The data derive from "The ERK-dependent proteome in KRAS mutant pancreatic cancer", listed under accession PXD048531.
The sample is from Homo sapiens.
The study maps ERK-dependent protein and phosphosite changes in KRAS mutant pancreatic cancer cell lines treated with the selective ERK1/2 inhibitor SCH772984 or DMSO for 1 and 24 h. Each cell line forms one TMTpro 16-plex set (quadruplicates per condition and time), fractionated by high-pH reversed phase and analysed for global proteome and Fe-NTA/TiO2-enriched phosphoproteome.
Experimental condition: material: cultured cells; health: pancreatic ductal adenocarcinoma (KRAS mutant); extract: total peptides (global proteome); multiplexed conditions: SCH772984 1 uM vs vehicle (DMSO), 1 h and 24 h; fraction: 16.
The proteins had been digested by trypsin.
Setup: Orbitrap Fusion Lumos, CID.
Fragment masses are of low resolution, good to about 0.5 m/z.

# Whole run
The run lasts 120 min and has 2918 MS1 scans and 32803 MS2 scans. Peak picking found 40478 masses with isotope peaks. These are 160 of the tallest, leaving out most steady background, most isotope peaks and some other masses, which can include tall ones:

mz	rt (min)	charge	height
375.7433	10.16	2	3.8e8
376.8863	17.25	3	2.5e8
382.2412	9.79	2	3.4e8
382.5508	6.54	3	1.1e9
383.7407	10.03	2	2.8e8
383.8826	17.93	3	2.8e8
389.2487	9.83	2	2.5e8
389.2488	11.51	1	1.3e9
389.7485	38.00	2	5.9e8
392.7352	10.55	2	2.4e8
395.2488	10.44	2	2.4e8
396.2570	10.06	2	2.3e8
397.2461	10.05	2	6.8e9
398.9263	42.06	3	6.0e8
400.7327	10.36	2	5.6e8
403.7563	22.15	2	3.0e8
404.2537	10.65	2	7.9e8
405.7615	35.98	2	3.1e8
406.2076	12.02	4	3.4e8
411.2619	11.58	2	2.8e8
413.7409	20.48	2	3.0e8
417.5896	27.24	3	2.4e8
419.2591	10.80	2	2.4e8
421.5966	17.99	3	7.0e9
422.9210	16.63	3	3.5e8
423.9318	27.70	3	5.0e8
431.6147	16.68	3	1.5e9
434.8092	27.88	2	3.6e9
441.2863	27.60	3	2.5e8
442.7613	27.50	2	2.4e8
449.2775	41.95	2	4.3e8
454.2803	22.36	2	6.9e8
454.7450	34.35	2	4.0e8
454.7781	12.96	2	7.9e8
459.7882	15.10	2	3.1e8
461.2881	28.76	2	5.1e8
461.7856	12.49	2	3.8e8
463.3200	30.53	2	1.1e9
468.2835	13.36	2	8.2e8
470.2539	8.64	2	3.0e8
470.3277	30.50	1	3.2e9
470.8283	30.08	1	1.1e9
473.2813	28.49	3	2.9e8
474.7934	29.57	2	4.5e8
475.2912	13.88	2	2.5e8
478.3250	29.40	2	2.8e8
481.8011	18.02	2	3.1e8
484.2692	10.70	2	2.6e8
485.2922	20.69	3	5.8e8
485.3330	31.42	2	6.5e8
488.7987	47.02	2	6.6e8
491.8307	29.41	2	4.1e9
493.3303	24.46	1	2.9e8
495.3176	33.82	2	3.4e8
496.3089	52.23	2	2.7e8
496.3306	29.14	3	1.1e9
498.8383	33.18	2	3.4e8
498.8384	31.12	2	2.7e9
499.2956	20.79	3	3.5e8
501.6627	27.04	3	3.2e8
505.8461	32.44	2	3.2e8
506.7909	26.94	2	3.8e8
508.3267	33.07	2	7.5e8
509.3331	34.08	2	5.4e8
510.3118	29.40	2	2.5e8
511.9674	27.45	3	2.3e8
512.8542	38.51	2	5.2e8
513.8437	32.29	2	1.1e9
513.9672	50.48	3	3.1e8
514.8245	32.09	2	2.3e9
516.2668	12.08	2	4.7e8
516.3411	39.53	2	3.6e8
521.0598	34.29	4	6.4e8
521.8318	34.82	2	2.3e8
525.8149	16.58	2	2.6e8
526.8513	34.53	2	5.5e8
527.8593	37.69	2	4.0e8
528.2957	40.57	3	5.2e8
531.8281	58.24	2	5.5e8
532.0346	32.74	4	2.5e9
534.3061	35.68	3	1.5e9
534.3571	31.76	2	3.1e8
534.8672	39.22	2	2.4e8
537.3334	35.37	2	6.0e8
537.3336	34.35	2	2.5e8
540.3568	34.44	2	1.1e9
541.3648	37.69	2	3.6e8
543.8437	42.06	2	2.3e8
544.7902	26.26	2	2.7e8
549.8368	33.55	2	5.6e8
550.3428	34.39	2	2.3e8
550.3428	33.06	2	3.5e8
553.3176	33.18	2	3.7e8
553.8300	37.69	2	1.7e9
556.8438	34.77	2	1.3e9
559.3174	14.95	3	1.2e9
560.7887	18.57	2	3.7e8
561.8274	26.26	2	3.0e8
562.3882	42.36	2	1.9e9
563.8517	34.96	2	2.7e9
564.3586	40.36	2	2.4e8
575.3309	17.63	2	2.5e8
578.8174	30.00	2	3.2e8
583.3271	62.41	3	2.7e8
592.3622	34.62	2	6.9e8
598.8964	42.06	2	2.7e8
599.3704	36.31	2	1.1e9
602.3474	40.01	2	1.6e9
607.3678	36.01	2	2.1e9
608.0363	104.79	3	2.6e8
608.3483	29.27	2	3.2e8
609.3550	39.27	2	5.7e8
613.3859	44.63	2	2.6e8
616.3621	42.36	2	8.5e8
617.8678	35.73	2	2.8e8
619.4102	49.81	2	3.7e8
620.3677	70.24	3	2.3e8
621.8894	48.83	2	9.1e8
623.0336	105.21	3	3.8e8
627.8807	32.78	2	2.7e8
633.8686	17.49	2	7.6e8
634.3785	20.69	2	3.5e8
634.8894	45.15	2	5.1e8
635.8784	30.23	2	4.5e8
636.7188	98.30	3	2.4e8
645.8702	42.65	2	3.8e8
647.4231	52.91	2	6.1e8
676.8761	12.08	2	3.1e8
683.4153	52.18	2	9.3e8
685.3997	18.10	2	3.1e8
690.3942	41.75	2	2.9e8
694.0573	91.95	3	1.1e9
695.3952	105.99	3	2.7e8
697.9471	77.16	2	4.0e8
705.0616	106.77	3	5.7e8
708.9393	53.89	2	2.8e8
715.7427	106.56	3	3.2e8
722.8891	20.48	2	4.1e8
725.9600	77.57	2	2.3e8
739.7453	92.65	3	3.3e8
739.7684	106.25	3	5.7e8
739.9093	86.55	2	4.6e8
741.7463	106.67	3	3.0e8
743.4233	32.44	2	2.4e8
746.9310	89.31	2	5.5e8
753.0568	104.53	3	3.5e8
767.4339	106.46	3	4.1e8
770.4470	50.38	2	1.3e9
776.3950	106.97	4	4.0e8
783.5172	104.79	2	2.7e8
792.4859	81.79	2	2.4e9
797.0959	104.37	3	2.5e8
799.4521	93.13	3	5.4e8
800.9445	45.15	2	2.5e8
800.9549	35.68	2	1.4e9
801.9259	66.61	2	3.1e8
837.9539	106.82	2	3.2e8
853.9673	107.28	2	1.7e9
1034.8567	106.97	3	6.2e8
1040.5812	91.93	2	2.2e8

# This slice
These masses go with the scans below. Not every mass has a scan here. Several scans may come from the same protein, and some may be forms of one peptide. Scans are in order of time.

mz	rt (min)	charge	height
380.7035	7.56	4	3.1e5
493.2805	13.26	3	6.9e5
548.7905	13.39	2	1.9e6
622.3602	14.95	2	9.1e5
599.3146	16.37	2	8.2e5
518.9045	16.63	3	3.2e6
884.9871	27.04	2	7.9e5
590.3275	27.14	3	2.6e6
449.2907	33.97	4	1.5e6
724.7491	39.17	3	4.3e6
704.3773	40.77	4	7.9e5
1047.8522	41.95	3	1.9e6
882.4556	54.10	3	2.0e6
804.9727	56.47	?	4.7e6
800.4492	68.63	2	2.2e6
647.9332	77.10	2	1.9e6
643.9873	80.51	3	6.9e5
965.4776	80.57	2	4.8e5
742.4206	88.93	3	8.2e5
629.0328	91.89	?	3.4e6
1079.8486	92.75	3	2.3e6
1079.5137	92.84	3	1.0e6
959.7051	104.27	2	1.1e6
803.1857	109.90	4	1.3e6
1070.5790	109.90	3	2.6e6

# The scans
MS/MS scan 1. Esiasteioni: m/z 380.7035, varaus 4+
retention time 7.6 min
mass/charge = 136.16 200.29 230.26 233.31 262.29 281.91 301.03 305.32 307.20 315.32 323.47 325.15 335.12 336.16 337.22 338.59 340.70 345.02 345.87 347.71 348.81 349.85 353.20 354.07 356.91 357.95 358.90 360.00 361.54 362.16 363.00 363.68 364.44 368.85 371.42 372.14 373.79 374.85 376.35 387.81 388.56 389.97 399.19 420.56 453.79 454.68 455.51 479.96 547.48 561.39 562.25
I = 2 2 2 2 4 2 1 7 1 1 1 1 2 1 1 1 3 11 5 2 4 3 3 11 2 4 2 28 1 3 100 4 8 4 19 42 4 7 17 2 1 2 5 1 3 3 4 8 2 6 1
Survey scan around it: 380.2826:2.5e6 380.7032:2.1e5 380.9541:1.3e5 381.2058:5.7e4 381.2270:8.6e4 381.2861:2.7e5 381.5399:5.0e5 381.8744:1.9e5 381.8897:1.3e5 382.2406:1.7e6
Best hit: [TMTpro]-SRPEPSYHSR
Est. probability: 0.60
Runners-up: another sequence or form [0.40]
Source protein: Protein Smaug homolog 2 (SAMD4B, Q5PRF9), if the peptide is right
Peak annotations: 262.29 y2 +SR | 399.19 y3 +H | 373.79 y6^2 +PSY | 479.96 b6^2 | 561.39 b7^2 +Y | 376.35 precursor-18^4

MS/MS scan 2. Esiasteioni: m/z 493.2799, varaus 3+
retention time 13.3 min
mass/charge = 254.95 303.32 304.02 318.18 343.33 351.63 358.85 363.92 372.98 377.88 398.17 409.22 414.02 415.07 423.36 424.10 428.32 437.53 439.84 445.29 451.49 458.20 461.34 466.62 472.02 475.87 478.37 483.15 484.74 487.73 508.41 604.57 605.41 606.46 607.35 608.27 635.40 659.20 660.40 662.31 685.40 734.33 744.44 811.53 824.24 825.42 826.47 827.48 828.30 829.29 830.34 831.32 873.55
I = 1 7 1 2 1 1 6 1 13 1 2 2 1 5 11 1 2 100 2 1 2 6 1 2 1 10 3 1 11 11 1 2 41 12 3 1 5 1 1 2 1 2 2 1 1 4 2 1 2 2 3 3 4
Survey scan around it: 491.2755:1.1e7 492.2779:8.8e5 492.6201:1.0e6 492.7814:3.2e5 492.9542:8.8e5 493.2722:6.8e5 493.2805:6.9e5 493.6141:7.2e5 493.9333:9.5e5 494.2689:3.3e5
Best hit: [TMTpro]-TNSHEPGK[TMTpro]
Est. probability: 0.95
Runners-up: n/a
Source protein: E3 ubiquitin-protein ligase makorin-2 (MKRN2, Q9H000)
Peak annotations: 605.41 y3 +PGK[TMTpro] | 303.32 y3^2 | 744.44 b4 | 372.98 b4^2 | 873.55 b5 +E | 437.53 b5^2 | 487.73 precursor-18^3 | 606.46 y3 13C

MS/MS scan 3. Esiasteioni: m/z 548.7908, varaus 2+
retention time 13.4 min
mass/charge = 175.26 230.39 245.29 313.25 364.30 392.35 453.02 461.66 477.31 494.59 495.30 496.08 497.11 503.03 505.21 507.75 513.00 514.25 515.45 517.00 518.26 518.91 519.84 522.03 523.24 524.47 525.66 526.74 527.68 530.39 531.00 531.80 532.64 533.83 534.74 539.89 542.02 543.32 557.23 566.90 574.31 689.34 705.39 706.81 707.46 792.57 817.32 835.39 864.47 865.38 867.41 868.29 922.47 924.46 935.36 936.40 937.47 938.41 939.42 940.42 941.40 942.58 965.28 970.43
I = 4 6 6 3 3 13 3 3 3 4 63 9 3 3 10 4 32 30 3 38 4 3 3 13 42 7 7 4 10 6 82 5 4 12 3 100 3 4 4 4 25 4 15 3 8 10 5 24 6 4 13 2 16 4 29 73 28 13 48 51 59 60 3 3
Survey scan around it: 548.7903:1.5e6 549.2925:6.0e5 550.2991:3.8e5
Best hit: [TMTpro]-SMPSQSR
Est. probability: 0.99
Runners-up: n/a
Source protein: Protein Smaug homolog 2 (SAMD4B, Q5PRF9)
Peak annotations: 175.26 y1 +R | 477.31 y4 +SQS | 574.31 y5 +P | 705.39 y6 +M | 392.35 b1 +[TMTpro]-S | 523.24 b2 +M | 707.46 b4 +PS | 835.39 b5 +Q | 922.47 b6 +S | 557.23 y5-17 | 505.21 b2-18 | 689.34 b4-18 | 364.30 a1 | 495.30 a2 | 539.89 precursor-18^2

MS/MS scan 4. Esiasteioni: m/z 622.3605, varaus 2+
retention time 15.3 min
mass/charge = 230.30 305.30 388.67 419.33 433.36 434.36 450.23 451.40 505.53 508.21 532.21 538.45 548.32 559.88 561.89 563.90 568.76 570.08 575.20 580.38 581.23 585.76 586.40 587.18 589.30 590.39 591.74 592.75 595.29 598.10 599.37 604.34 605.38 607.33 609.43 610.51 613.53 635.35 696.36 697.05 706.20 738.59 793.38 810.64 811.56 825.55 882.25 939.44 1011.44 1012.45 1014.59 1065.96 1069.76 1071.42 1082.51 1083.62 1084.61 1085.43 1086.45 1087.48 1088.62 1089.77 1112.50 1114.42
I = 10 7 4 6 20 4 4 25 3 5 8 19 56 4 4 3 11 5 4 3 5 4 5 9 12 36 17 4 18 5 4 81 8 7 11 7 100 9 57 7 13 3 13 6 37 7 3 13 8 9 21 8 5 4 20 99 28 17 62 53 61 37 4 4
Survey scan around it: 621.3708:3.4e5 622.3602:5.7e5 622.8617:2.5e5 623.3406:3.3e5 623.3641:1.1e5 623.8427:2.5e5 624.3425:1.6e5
Best hit: [TMTpro]-GGSEASK[TMTpro]
Est. probability: 0.90
Runners-up: [TMTpro]-GGESASK[TMTpro] [0.10]
The order of two neighbouring residues is in doubt.
Source protein: Cyclin-dependent kinase 13 (CDK13, Q14004)
Peak annotations, taking the likeliest candidate: 451.40 y1 +K[TMTpro] | 538.45 y2 +S | 609.43 y3 +A | 738.59 y4 +E | 825.55 y5 +S | 419.33 b2 +[TMTpro]-GG | 635.35 b4 +SE | 706.20 b5 +A | 793.38 b6 +S | 433.36 y1-18 | 607.33 a4 | 613.53 precursor-18^2

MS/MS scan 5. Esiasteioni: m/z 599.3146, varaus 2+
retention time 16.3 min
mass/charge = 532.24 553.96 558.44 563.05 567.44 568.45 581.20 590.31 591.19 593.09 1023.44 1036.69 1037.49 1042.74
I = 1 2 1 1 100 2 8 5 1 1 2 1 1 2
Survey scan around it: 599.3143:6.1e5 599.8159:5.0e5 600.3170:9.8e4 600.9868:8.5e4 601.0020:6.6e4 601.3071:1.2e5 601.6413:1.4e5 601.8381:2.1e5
Best hit: [TMTpro]-NLSGM[Oxidation]AER
Est. probability: 0.90
Runners-up: n/a
Source protein: E3 ubiquitin-protein ligase makorin-2 (MKRN2, Q9H000)
Peak annotations: 590.31 precursor-18^2

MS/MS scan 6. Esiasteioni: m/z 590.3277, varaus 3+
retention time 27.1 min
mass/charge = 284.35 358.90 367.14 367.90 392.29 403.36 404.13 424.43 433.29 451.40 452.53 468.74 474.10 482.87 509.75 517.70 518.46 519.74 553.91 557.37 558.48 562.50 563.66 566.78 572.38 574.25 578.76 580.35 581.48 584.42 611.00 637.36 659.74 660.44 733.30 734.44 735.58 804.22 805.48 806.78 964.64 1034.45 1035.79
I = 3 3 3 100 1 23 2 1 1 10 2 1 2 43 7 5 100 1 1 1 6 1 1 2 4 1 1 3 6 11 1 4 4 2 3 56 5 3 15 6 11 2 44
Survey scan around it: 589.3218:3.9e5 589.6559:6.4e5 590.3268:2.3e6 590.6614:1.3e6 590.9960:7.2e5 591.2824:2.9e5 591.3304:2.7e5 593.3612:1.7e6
Best hit: [TMTpro]-SQGSSNVAPGEK[TMTpro]
Est. probability: 0.99
Runners-up: n/a
Source protein: a variant or close relative of Cyclin-dependent kinase 13 (CDK13, Q14004)
Peak annotations: 451.40 y1 +K[TMTpro] | 580.35 y2 +E | 637.36 y3 +G | 734.44 y4 +P | 367.90 y4^2 | 805.48 y5 +A | 403.36 y5^2 | 392.29 b1 +[TMTpro]-S | 964.64 b7 | 482.87 b7^2 | 518.46 b8^2 +A | 566.78 b9^2 +P | 659.74 b11^2 +GE | 733.30 b5-18 | 584.42 precursor-18^3 | 452.53 y1 13C | 735.58 y4 13C

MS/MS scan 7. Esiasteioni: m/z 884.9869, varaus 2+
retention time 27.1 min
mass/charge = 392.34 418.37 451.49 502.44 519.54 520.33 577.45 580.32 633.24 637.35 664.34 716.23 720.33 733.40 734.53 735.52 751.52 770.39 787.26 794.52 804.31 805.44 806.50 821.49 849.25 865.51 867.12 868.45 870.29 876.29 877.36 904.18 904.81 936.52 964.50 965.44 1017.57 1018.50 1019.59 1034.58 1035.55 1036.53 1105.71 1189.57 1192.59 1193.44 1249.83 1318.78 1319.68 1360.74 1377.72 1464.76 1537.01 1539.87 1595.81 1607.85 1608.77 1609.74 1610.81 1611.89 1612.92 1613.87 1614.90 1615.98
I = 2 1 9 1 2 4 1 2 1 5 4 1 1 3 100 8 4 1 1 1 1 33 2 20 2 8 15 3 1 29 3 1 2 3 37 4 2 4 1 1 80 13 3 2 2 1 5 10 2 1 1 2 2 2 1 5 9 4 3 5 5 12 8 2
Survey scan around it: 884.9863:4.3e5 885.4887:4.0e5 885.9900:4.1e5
Same neutral mass as scan 6, at another charge and at about the same time. Shared peaks include that scan's b7, y1, y3, y4 and y5.
Best hit: [TMTpro]-SQGSSNVAPGEK[TMTpro]
Est. probability: 0.99
Runners-up: n/a
Source protein: a variant or close relative of Cyclin-dependent kinase 13 (CDK13, Q14004)
Peak annotations: 451.49 y1 +K[TMTpro] | 637.35 y3 +GE | 734.53 y4 +P | 805.44 y5 +A | 904.81 y6 +V | 1105.71 y8 +SN | 1249.83 y10 +GS | 520.33 b2 +[TMTpro]-SQ | 664.34 b4 +GS | 751.52 b5 +S | 865.51 b6 +N | 964.50 b7 +V | 1035.55 b8 +A | 1318.78 b11 +PGE | 733.40 b5-18 | 1017.57 b8-18 | 936.52 a7 | 876.29 precursor-18^2 | 735.52 y4 13C | 806.50 y5 13C | 965.44 b7 13C | 1036.53 b8 13C | 1319.68 b11 13C

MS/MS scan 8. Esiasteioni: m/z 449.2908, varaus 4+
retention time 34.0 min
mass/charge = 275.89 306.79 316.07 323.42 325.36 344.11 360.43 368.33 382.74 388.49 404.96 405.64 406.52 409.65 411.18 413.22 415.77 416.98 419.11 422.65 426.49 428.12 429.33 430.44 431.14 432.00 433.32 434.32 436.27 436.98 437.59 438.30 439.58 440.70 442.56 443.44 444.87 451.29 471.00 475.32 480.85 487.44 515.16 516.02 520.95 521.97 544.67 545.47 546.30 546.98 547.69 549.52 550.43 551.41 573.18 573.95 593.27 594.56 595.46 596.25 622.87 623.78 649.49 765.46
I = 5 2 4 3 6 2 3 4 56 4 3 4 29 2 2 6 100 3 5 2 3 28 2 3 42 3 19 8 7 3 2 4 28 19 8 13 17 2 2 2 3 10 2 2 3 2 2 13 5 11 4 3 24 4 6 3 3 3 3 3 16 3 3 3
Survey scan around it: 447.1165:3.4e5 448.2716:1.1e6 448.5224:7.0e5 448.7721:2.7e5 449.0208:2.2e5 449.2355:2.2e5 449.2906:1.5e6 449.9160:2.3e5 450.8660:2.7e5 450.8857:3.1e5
Best hit: [TMTpro]-K[TMTpro]VHGDVVK[TMTpro]
Est. probability: 0.95
Runners-up: n/a
Source protein: Inositol 1,4,5-trisphosphate-gated calcium channel ITPR3 (ITPR3, Q14573)
Peak annotations: 451.29 y1 +K[TMTpro] | 550.43 y2 +V | 649.49 y3 +V | 487.44 b3^2 +[TMTpro]-K[TMTpro]VH | 622.87 b6^2 +GDV | 415.77 b6^3 | 433.32 y1-18 | 382.74 y4^2 or b5^3 | 444.87 precursor-18^4 | 551.41 y2 13C

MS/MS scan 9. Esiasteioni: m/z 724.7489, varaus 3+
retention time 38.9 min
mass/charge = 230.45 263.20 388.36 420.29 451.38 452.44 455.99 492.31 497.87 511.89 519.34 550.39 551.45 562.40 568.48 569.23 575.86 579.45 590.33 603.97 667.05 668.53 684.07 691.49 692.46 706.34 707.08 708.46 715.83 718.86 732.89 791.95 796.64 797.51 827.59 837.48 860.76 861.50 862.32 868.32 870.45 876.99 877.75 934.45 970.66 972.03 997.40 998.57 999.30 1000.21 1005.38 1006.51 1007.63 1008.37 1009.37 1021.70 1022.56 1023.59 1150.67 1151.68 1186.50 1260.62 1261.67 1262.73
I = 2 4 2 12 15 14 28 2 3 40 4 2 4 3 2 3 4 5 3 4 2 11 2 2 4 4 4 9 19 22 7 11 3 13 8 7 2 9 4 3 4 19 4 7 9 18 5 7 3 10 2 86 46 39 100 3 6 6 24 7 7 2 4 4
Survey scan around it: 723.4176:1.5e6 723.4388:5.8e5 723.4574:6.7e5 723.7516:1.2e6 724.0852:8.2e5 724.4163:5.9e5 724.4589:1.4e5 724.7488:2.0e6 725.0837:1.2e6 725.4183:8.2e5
Best hit: [TMTpro]-DVAK[TMTpro]PSEEEQK[TMTpro]
Est. probability: 0.99
Runners-up: n/a
Source protein: Pre-mRNA-processing factor 17 (CDC40, O60508)
Peak annotations: 451.38 y1 +K[TMTpro] | 579.45 y2 +Q | 708.46 y3 +E | 837.48 y4 +E | 1150.67 y7 +PSE | 575.86 y7^2 | 791.95 y8^2 +K[TMTpro] | 827.59 y9^2 +A | 876.99 y10^2 +V | 420.29 b1 +[TMTpro]-D | 519.34 b2 +V | 590.33 b3 +A | 1022.56 b4 +K[TMTpro] | 511.89 b4^2 | 603.97 b6^2 +PS | 668.53 b7^2 +E | 732.89 b8^2 +E | 797.51 b9^2 +E | 861.50 b10^2 +Q | 691.49 y3-17 | 718.86 precursor-18^3 | 1151.68 y7 13C

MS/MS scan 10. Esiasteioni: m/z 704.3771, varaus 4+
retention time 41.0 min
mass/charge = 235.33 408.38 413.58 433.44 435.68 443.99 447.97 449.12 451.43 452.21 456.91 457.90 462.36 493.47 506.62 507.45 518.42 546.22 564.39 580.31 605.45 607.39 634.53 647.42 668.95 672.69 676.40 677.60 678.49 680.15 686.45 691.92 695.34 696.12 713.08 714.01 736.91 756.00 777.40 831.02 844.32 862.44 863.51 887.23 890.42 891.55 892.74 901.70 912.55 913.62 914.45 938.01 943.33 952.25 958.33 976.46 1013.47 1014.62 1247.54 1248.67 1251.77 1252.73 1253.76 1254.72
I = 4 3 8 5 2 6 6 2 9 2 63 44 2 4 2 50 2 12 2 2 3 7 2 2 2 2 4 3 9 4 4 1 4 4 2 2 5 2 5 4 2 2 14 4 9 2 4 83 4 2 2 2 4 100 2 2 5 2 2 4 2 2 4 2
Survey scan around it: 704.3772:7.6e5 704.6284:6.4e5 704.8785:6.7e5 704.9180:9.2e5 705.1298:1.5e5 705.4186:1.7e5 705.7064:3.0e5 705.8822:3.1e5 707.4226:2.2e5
Best hit: [TMTpro]-TENQHVPTTSSSLTDPHAGVK[TMTpro]
Est. probability: 0.99
Runners-up: n/a
Source protein: Cyclin-dependent kinase 13 (CDK13, Q14004)
Peak annotations: 451.43 y1 +K[TMTpro] | 607.39 y3 +GV | 678.49 y4 +A | 408.38 y5^2 +H | 912.55 y6 +P | 456.91 y6^2 | 901.70 y15^2 | 777.40 b4 | 914.45 b5 +H | 1013.47 b6 +V | 952.25 b15^2 | 507.45 b6^2 or a2 | 913.62 y6 13C | 1014.62 b6 13C

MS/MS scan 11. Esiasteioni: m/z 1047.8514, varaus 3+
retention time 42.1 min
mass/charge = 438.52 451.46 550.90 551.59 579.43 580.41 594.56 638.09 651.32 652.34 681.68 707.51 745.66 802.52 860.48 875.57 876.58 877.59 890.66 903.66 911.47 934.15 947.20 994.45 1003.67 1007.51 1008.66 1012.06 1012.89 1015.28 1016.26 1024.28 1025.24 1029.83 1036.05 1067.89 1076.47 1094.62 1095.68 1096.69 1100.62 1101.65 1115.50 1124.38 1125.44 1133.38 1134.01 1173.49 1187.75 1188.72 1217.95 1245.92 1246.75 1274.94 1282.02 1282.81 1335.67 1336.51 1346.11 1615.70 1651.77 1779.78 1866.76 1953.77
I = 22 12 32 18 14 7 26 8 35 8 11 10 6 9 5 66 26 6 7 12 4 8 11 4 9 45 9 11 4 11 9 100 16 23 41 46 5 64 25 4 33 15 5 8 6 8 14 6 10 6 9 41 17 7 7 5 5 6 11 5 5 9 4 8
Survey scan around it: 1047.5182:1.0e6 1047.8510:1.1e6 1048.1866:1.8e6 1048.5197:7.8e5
Best hit: no confident match

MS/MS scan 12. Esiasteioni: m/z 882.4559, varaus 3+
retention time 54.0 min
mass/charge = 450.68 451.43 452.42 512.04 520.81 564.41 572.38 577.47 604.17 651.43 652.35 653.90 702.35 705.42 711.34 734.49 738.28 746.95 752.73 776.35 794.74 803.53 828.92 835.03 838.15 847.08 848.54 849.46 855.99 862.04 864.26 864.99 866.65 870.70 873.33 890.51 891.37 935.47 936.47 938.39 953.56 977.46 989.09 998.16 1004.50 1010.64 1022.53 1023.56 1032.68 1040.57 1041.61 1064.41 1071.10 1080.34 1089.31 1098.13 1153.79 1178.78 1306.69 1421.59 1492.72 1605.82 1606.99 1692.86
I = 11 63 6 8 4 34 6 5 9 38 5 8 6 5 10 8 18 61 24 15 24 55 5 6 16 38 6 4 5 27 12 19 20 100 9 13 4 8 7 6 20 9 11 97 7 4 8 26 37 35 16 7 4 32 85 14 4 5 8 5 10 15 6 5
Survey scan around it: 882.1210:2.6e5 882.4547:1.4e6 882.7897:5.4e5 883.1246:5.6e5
Best hit: [TMTpro]-PSDTANSSNQDALSSNTSLK[TMTpro]
Est. probability: 0.98
Runners-up: n/a
Source protein: ER membrane protein complex subunit 5 (MMGT1, Q8N4V1)
Peak annotations: 451.43 y1 +K[TMTpro] | 564.41 y2 +L | 651.43 y3 +S | 752.73 y4 +T | 866.65 y5 +N | 953.56 y6 +S | 1040.57 y7 +S | 520.81 y7^2 | 1153.79 y8 +L | 577.47 y8^2 | 835.03 y13^2 | 604.17 b3 +[TMTpro]-PSD | 705.42 b4 +T | 776.35 b5 +A | 977.46 b7 +NS | 1064.41 b8 +S | 1178.78 b9 +N | 1306.69 b10 +Q | 653.90 b10^2 | 1421.59 b11 +D | 711.34 b11^2 | 1492.72 b12 +A | 746.95 b12^2 | 1605.82 b13 +L | 803.53 b13^2 | 1692.86 b14 +S | 847.08 b14^2 | 998.16 b17^2 +SNT | 1098.13 b19^2 +SL | 848.54 y5-18 | 1022.53 y7-18 | 1023.56 y7-17 | 873.33 b6-17 | 702.35 b11-18^2 | 838.15 b14-18^2 | 938.39 b16-18^2 | 989.09 b17-18^2 | 1032.68 b18-18^2 | 1089.31 b19-18^2 | 734.49 y11^2 or y4-18 | 890.51 b6 or b15^2 | 452.42 y1 13C | 652.35 y3 13C | 1606.99 b13 13C

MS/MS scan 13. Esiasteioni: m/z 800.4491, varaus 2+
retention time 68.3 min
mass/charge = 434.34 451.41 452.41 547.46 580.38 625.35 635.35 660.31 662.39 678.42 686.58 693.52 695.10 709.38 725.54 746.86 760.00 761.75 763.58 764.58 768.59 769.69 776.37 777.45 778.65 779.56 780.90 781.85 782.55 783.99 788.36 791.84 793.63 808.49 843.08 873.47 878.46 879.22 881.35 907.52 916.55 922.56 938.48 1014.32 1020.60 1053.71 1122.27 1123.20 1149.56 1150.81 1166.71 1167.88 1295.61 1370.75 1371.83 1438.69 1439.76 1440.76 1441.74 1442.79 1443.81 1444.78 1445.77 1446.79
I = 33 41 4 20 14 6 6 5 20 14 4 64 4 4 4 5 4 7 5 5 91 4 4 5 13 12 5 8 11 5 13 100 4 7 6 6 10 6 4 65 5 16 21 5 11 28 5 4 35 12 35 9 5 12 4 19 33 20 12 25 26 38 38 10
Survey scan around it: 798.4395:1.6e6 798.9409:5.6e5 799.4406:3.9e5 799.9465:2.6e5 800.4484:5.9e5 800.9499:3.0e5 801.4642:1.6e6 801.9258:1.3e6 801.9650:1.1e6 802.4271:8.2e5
Best hit: [TMTpro]-EIMNDLEK[TMTpro]
Est. probability: 0.99
Runners-up: n/a
Source protein: DNA mismatch repair protein Msh2 (MSH2, P43246)
Peak annotations: 451.41 y1 +K[TMTpro] | 580.38 y2 +E | 693.52 y3 +L | 808.49 y4 +D | 922.56 y5 +N | 1053.71 y6 +M | 1166.71 y7 +I | 434.34 b1 +[TMTpro]-E | 547.46 b2 +I | 678.42 b3 +M | 907.52 b5 +ND | 1020.60 b6 +L | 1149.56 b7 +E | 660.31 b3-18 | 764.58 a4 | 791.84 precursor-18^2 | 452.41 y1 13C | 1167.88 y7 13C

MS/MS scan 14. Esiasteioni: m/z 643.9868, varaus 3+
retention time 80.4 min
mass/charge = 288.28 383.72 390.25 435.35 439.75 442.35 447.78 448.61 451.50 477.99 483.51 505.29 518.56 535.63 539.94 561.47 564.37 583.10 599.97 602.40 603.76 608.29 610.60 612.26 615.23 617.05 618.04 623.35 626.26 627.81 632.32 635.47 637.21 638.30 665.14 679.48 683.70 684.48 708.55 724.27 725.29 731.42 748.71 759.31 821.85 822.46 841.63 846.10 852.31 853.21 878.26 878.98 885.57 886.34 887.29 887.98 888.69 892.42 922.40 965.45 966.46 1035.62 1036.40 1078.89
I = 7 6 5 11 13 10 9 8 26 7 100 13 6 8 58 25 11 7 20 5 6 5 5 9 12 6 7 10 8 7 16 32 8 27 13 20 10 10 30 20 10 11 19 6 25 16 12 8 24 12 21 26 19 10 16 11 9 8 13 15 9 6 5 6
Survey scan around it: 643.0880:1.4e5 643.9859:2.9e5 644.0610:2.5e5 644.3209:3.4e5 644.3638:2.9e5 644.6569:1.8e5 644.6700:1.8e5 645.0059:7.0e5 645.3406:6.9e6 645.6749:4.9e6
Best hit: [TMTpro]-C[Carbamidomethyl]TAEQALQC[Carbamidomethyl]EFLR
Est. probability: 0.99
Runners-up: n/a
Source protein: Cyclin-dependent kinase 13 (CDK13, Q14004)
Peak annotations: 288.28 y2 +LR | 435.35 y3 +F | 564.37 y4 +E | 724.27 y5 +C[Carbamidomethyl] | 852.31 y6 +Q | 637.21 b3 +[TMTpro]-C[Carbamidomethyl]TA | 539.94 b7^2 | 603.76 b8^2 +Q | 683.70 b9^2 +C[Carbamidomethyl] | 821.85 b11^2 +EF | 878.26 b12^2 +L | 483.51 y7^2 or b6^2 | 965.45 y7 or b6 | 725.29 y5 13C | 853.21 y6 13C

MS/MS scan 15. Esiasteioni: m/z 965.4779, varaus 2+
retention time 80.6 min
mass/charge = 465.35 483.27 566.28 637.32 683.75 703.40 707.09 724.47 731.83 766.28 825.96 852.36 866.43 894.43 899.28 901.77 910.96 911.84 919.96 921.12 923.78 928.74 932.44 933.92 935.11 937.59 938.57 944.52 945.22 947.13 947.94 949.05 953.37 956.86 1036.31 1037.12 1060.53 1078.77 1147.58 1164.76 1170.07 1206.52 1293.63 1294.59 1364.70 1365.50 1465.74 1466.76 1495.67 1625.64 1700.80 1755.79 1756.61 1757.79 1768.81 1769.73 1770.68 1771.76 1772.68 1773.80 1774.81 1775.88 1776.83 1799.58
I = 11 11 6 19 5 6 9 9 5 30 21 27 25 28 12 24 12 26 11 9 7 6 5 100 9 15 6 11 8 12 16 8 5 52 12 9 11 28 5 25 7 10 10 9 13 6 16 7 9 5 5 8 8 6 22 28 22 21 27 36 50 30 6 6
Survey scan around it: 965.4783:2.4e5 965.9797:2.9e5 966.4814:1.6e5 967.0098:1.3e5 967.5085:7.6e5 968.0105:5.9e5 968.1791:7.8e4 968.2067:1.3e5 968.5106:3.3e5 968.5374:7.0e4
Best hit: [TMTpro]-C[Carbamidomethyl]TAEQALQC[Carbamidomethyl]EFLR
Est. probability: 0.99
Runners-up: n/a
Source protein: Cyclin-dependent kinase 13 (CDK13, Q14004)
Peak annotations: 852.36 y6 | 483.27 y7^2 +L | 1164.76 y9 +QA | 1293.63 y10 +E | 1364.70 y11 +A | 1465.74 y12 +T | 465.35 b1 +[TMTpro]-C[Carbamidomethyl] | 566.28 b2 +T | 637.32 b3 +A | 766.28 b4 +E | 894.43 b5 +Q | 1206.52 b8 +ALQ | 1495.67 b10 +C[Carbamidomethyl]E | 1755.79 b12 +FL | 1147.58 y9-17 | 1060.53 b7-18 | 1625.64 b11-17 | 866.43 a5 | 724.47 y5 or y12-18^2 | 956.86 precursor-18^2 | 1294.59 y10 13C | 1365.50 y11 13C | 1466.76 y12 13C | 1756.61 b12 13C

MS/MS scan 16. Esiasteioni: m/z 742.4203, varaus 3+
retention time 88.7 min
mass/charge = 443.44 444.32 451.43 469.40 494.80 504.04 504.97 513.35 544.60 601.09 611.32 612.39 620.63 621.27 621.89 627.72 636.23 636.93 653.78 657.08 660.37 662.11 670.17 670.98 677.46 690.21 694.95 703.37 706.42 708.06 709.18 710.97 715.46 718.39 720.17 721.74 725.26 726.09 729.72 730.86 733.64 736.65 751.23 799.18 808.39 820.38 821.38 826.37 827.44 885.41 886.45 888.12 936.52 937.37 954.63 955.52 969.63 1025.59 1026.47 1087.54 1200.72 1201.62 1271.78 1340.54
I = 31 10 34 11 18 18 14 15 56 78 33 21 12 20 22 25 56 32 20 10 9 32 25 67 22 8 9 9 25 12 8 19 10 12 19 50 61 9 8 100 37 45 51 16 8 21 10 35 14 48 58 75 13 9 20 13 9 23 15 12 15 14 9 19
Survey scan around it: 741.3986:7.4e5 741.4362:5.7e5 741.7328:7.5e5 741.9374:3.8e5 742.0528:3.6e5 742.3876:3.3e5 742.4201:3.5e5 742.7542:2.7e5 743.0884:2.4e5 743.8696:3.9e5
Best hit: [TMTpro]-LSDLSPAVIAQTNC[Carbamidomethyl]K[TMTpro]
Est. probability: 0.99
Runners-up: n/a
Source protein: DENN domain-containing protein 5B (DENND5B, Q6ZUT9)
Peak annotations: 451.43 y1 +K[TMTpro] | 611.32 y2 +C[Carbamidomethyl] | 725.26 y3 +N | 826.37 y4 +T | 954.63 y5 +Q | 1025.59 y6 +A | 513.35 y6^2 | 703.37 y10^2 | 733.64 b4 | 820.38 b5 +S | 494.80 b7^2 +PA | 1087.54 b8 +V | 544.60 b8^2 | 1200.72 b9 +I | 601.09 b9^2 | 1271.78 b10 +A | 636.23 b10^2 | 751.23 b12^2 +QT | 888.12 b14^2 +NC[Carbamidomethyl] | 936.52 y5-18 | 715.46 b4-18 | 799.18 b13-18^2 | 808.39 y4-18 or b13^2 | 736.65 precursor-18^3 | 726.09 y3 13C | 821.38 b5 13C | 827.44 y4 13C | 937.37 y5-18 13C | 955.52 y5 13C | 1026.47 y6 13C | 1201.62 b9 13C

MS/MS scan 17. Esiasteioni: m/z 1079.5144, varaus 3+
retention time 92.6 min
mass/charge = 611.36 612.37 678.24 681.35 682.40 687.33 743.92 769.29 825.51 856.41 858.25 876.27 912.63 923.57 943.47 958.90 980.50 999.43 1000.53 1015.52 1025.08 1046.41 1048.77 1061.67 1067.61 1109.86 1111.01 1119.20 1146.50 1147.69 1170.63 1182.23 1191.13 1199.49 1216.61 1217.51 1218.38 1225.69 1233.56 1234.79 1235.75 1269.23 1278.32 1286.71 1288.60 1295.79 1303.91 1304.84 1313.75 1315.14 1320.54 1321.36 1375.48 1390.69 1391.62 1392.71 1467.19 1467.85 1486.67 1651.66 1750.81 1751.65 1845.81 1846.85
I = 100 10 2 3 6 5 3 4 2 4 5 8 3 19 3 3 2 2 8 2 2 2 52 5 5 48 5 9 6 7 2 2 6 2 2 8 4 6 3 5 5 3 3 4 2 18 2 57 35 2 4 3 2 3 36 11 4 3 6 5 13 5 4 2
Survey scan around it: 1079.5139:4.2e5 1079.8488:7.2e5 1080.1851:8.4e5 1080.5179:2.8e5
Best hit: [TMTpro]-DNFGSSSFSSAPYVSNDGLGSSSAPPLER
Est. probability: 0.99
Runners-up: n/a
Source protein: Cyclin-dependent kinase 13 (CDK13, Q14004)
Peak annotations: 611.36 y5 | 682.40 y6 +A | 769.29 y7 +S | 856.41 y8 +S | 943.47 y9 +S | 1000.53 y10 +G | 1170.63 y12 +GL | 1486.67 y15 +SND | 743.92 y15^2 | 1845.81 y18 +PYV | 923.57 y18^2 | 958.90 y19^2 +A | 681.35 b3 +[TMTpro]-DNF | 825.51 b5 +GS | 999.43 b7 +SS | 1146.50 b8 +F | 1233.56 b9 +S | 1320.54 b10 +S | 1391.62 b11 +A | 1651.66 b13 +PY | 1750.81 b14 +V | 876.27 b14^2 | 1119.20 b19^2 | 1147.69 b20^2 +G | 1191.13 b21^2 +S | 1234.79 b22^2 +S | 1313.75 b24^2 +SA | 1467.19 b27^2 +PPL | 1216.61 b9-17 | 1025.08 b17-18^2 | 1109.86 b19-18^2 | 1225.69 b22-18^2 | 1304.84 b24-18^2 | 612.37 y5 13C | 1321.36 b10 13C | 1392.71 b11 13C | 1751.65 b14 13C | 1846.85 y18 13C

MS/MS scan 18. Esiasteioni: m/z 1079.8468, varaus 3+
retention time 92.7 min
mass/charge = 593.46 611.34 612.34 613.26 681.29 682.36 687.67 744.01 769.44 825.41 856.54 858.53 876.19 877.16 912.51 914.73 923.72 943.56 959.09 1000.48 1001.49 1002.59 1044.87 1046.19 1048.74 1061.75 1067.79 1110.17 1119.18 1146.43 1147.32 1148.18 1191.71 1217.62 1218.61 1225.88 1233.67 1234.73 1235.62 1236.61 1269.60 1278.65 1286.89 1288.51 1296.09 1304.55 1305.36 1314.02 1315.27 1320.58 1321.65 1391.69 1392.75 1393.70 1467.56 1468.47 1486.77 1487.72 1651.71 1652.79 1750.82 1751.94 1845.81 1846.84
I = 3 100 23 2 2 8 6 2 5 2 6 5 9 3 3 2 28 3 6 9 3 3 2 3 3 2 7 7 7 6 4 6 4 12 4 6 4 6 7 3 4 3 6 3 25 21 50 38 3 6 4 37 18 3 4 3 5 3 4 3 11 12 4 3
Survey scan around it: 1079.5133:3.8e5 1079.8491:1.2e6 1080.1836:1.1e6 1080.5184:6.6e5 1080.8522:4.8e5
Best hit: [TMTpro]-DNFGSSSFSSAPYVSNDGLGSSSAPPLER as its M+1 isotope
Est. probability: 0.75
Runners-up: [TMTpro]-DNFGSSSFSSAPYVSN[Deamidated]DGLGSSSAPPLER [0.05]; another sequence or form [0.20]
Either deamidation, or the instrument picked a heavier isotope.
Source protein: Cyclin-dependent kinase 13 (CDK13, Q14004), if the peptide is right
Peak annotations, taking the likeliest candidate: 611.34 y5 | 682.36 y6 +A | 769.44 y7 +S | 856.54 y8 +S | 943.56 y9 +S | 1000.48 y10 +G | 1486.77 y15 | 744.01 y15^2 | 1845.81 y18 +PYV | 923.72 y18^2 | 959.09 y19^2 +A | 1002.59 y20^2 +S | 1046.19 y21^2 +S | 681.29 b3 +[TMTpro]-DNF | 825.41 b5 +GS | 912.51 b6 +S | 1146.43 b8 +SF | 1233.67 b9 +S | 1320.58 b10 +S | 1391.69 b11 +A | 1651.71 b13 +PY | 1750.82 b14 +V | 876.19 b14^2 | 1119.18 b19^2 | 1234.73 b22^2 +GSS | 1314.02 b24^2 +SA | 1304.55 b24-18^2 | 612.34 y5 13C | 1001.49 y10 13C | 1147.32 b8 13C | 1321.65 b10 13C | 1392.75 b11 13C | 1487.72 y15 13C | 1652.79 b13 13C | 1751.94 b14 13C | 1846.84 y18 13C

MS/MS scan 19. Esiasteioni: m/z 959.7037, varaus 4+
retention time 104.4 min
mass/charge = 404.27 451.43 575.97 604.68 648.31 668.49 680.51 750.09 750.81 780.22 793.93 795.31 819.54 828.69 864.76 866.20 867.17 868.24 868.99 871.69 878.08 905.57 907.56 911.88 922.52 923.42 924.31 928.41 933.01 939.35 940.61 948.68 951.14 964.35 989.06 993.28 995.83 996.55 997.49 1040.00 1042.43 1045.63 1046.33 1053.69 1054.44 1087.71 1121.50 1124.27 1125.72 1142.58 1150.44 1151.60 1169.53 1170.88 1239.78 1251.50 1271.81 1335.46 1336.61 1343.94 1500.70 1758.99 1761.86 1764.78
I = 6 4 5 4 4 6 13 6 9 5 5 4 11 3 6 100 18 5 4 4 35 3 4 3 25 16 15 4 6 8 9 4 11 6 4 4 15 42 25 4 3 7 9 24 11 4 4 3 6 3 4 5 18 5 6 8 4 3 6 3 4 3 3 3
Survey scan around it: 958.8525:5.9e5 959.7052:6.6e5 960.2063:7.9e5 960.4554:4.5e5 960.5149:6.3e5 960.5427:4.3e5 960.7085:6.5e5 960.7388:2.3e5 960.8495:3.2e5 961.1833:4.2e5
Best hit: [TMTpro]-VDSDDQWGEYSC[Carbamidomethyl]VFLPEPM[Oxidation]GTANIQLHGPPR
Est. probability: 0.90
Runners-up: n/a
Source protein: Basigin (BSG, P35613)
Peak annotations: 866.20 y16^2 | 922.52 y17^2 +L | 995.83 y18^2 +F | 1045.63 y19^2 +V | 1125.72 y20^2 +C[Carbamidomethyl] | 1169.53 y21^2 +S | 1343.94 y24^2 +GEY | 1500.70 y26^2 +QW | 404.27 b1 +[TMTpro]-V | 964.35 b6 | 1150.44 b7 +W | 1336.61 b9 +GE | 1053.69 b15^2 | 750.81 y20^3 or b10^2

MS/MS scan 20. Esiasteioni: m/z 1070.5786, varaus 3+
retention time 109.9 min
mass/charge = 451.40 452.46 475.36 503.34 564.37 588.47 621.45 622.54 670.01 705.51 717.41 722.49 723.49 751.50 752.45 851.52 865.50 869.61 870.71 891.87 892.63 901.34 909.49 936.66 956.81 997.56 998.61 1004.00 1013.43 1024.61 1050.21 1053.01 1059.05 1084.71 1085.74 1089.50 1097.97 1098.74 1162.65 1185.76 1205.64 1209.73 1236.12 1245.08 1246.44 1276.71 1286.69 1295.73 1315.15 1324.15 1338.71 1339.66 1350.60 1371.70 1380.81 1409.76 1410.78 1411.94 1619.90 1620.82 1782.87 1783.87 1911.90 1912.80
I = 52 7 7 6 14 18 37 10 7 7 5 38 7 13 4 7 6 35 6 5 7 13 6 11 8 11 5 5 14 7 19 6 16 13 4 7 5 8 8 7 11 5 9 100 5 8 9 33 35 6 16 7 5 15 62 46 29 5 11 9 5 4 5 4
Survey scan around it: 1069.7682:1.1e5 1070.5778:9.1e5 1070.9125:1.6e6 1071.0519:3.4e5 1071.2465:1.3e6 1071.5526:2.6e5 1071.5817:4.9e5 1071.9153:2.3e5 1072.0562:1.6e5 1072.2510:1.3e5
Best hit: [TMTpro]-GIIYGTDGQEAPIYELTSQFTGLK[TMTpro]
Est. probability: 0.99
Runners-up: n/a
Source protein: Caspase-8 (CASP8, Q14790)
Peak annotations: 451.40 y1 +K[TMTpro] | 564.37 y2 +L | 621.45 y3 +G | 722.49 y4 +T | 869.61 y5 +F | 997.56 y6 +Q | 1084.71 y7 +S | 1185.76 y8 +T | 901.34 y13^2 | 936.66 y14^2 +A | 475.36 b2 +[TMTpro]-GI | 588.47 b3 +I | 751.50 b4 +Y | 909.49 b6 +GT | 1024.61 b7 +D | 1209.73 b9 +GQ | 1338.71 b10 +E | 1409.76 b11 +A | 1619.90 b13 +PI | 1782.87 b14 +Y | 1911.90 b15 +E | 956.81 b15^2 | 1013.43 b16^2 +L | 1245.08 b20^2 | 1324.15 b22^2 +TG | 851.52 y5-18 | 1004.00 b16-18^2 | 1315.15 b22-18^2 | 1236.12 b20-18^2 or b20-17^2 | 1371.70 b23-18^2 or b23-17^2 | 452.46 y1 13C | 622.54 y3 13C | 752.45 b4 13C | 870.71 y5 13C | 998.61 y6 13C | 1085.74 y7 13C | 1339.66 b10 13C | 1620.82 b13 13C | 1783.87 b14 13C | 1912.80 b15 13C

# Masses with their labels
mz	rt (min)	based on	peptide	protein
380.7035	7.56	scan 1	[TMTpro]-SRPEPSYHSR (uncertain)	SAMD4B, if the peptide is right
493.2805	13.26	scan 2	[TMTpro]-TNSHEPGK[TMTpro]	MKRN2
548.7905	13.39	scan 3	[TMTpro]-SMPSQSR	SAMD4B
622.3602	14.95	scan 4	[TMTpro]-GGSEASK[TMTpro]	CDK13
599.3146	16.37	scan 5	[TMTpro]-NLSGM[Oxidation]AER	MKRN2
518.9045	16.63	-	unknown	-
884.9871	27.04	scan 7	[TMTpro]-SQGSSNVAPGEK[TMTpro]	a variant or close relative of CDK13
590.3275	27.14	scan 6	[TMTpro]-SQGSSNVAPGEK[TMTpro]	a variant or close relative of CDK13
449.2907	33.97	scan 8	[TMTpro]-K[TMTpro]VHGDVVK[TMTpro]	ITPR3
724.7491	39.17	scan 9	[TMTpro]-DVAK[TMTpro]PSEEEQK[TMTpro]	CDC40
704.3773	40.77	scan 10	[TMTpro]-TENQHVPTTSSSLTDPHAGVK[TMTpro]	CDK13
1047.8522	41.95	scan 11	unknown	-
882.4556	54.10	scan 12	[TMTpro]-PSDTANSSNQDALSSNTSLK[TMTpro]	MMGT1
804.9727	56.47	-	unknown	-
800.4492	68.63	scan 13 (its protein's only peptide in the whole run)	[TMTpro]-EIMNDLEK[TMTpro]	MSH2 (rests on one peptide)
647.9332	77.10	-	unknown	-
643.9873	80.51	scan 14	[TMTpro]-C[Carbamidomethyl]TAEQALQC[Carbamidomethyl]EFLR	CDK13
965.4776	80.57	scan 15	[TMTpro]-C[Carbamidomethyl]TAEQALQC[Carbamidomethyl]EFLR	CDK13
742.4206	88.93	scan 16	[TMTpro]-LSDLSPAVIAQTNC[Carbamidomethyl]K[TMTpro]	DENND5B
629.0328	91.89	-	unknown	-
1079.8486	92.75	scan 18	[TMTpro]-DNFGSSSFSSAPYVSNDGLGSSSAPPLER as its M+1 isotope (uncertain)	CDK13, if the peptide is right
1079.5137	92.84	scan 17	[TMTpro]-DNFGSSSFSSAPYVSNDGLGSSSAPPLER	CDK13
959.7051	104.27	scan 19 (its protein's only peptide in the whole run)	[TMTpro]-VDSDDQWGEYSC[Carbamidomethyl]VFLPEPM[Oxidation]GTANIQLHGPPR	BSG (rests on one peptide)
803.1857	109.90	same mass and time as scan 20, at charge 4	[TMTpro]-GIIYGTDGQEAPIYELTSQFTGLK[TMTpro]	CASP8
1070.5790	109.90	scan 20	[TMTpro]-GIIYGTDGQEAPIYELTSQFTGLK[TMTpro]	CASP8

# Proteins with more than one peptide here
- Scans 2 and 5: 2 peptides of E3 ubiquitin-protein ligase makorin-2 (MKRN2, Q9H000). These scans cover residues 94-101 and 113-120 of its 416 residues.
- Scans 4, 6, 7, 10, 14, 15 and 17: 5 peptides of Cyclin-dependent kinase 13 (CDK13, Q14004) or of its close relatives. Scan 18 may belong here too.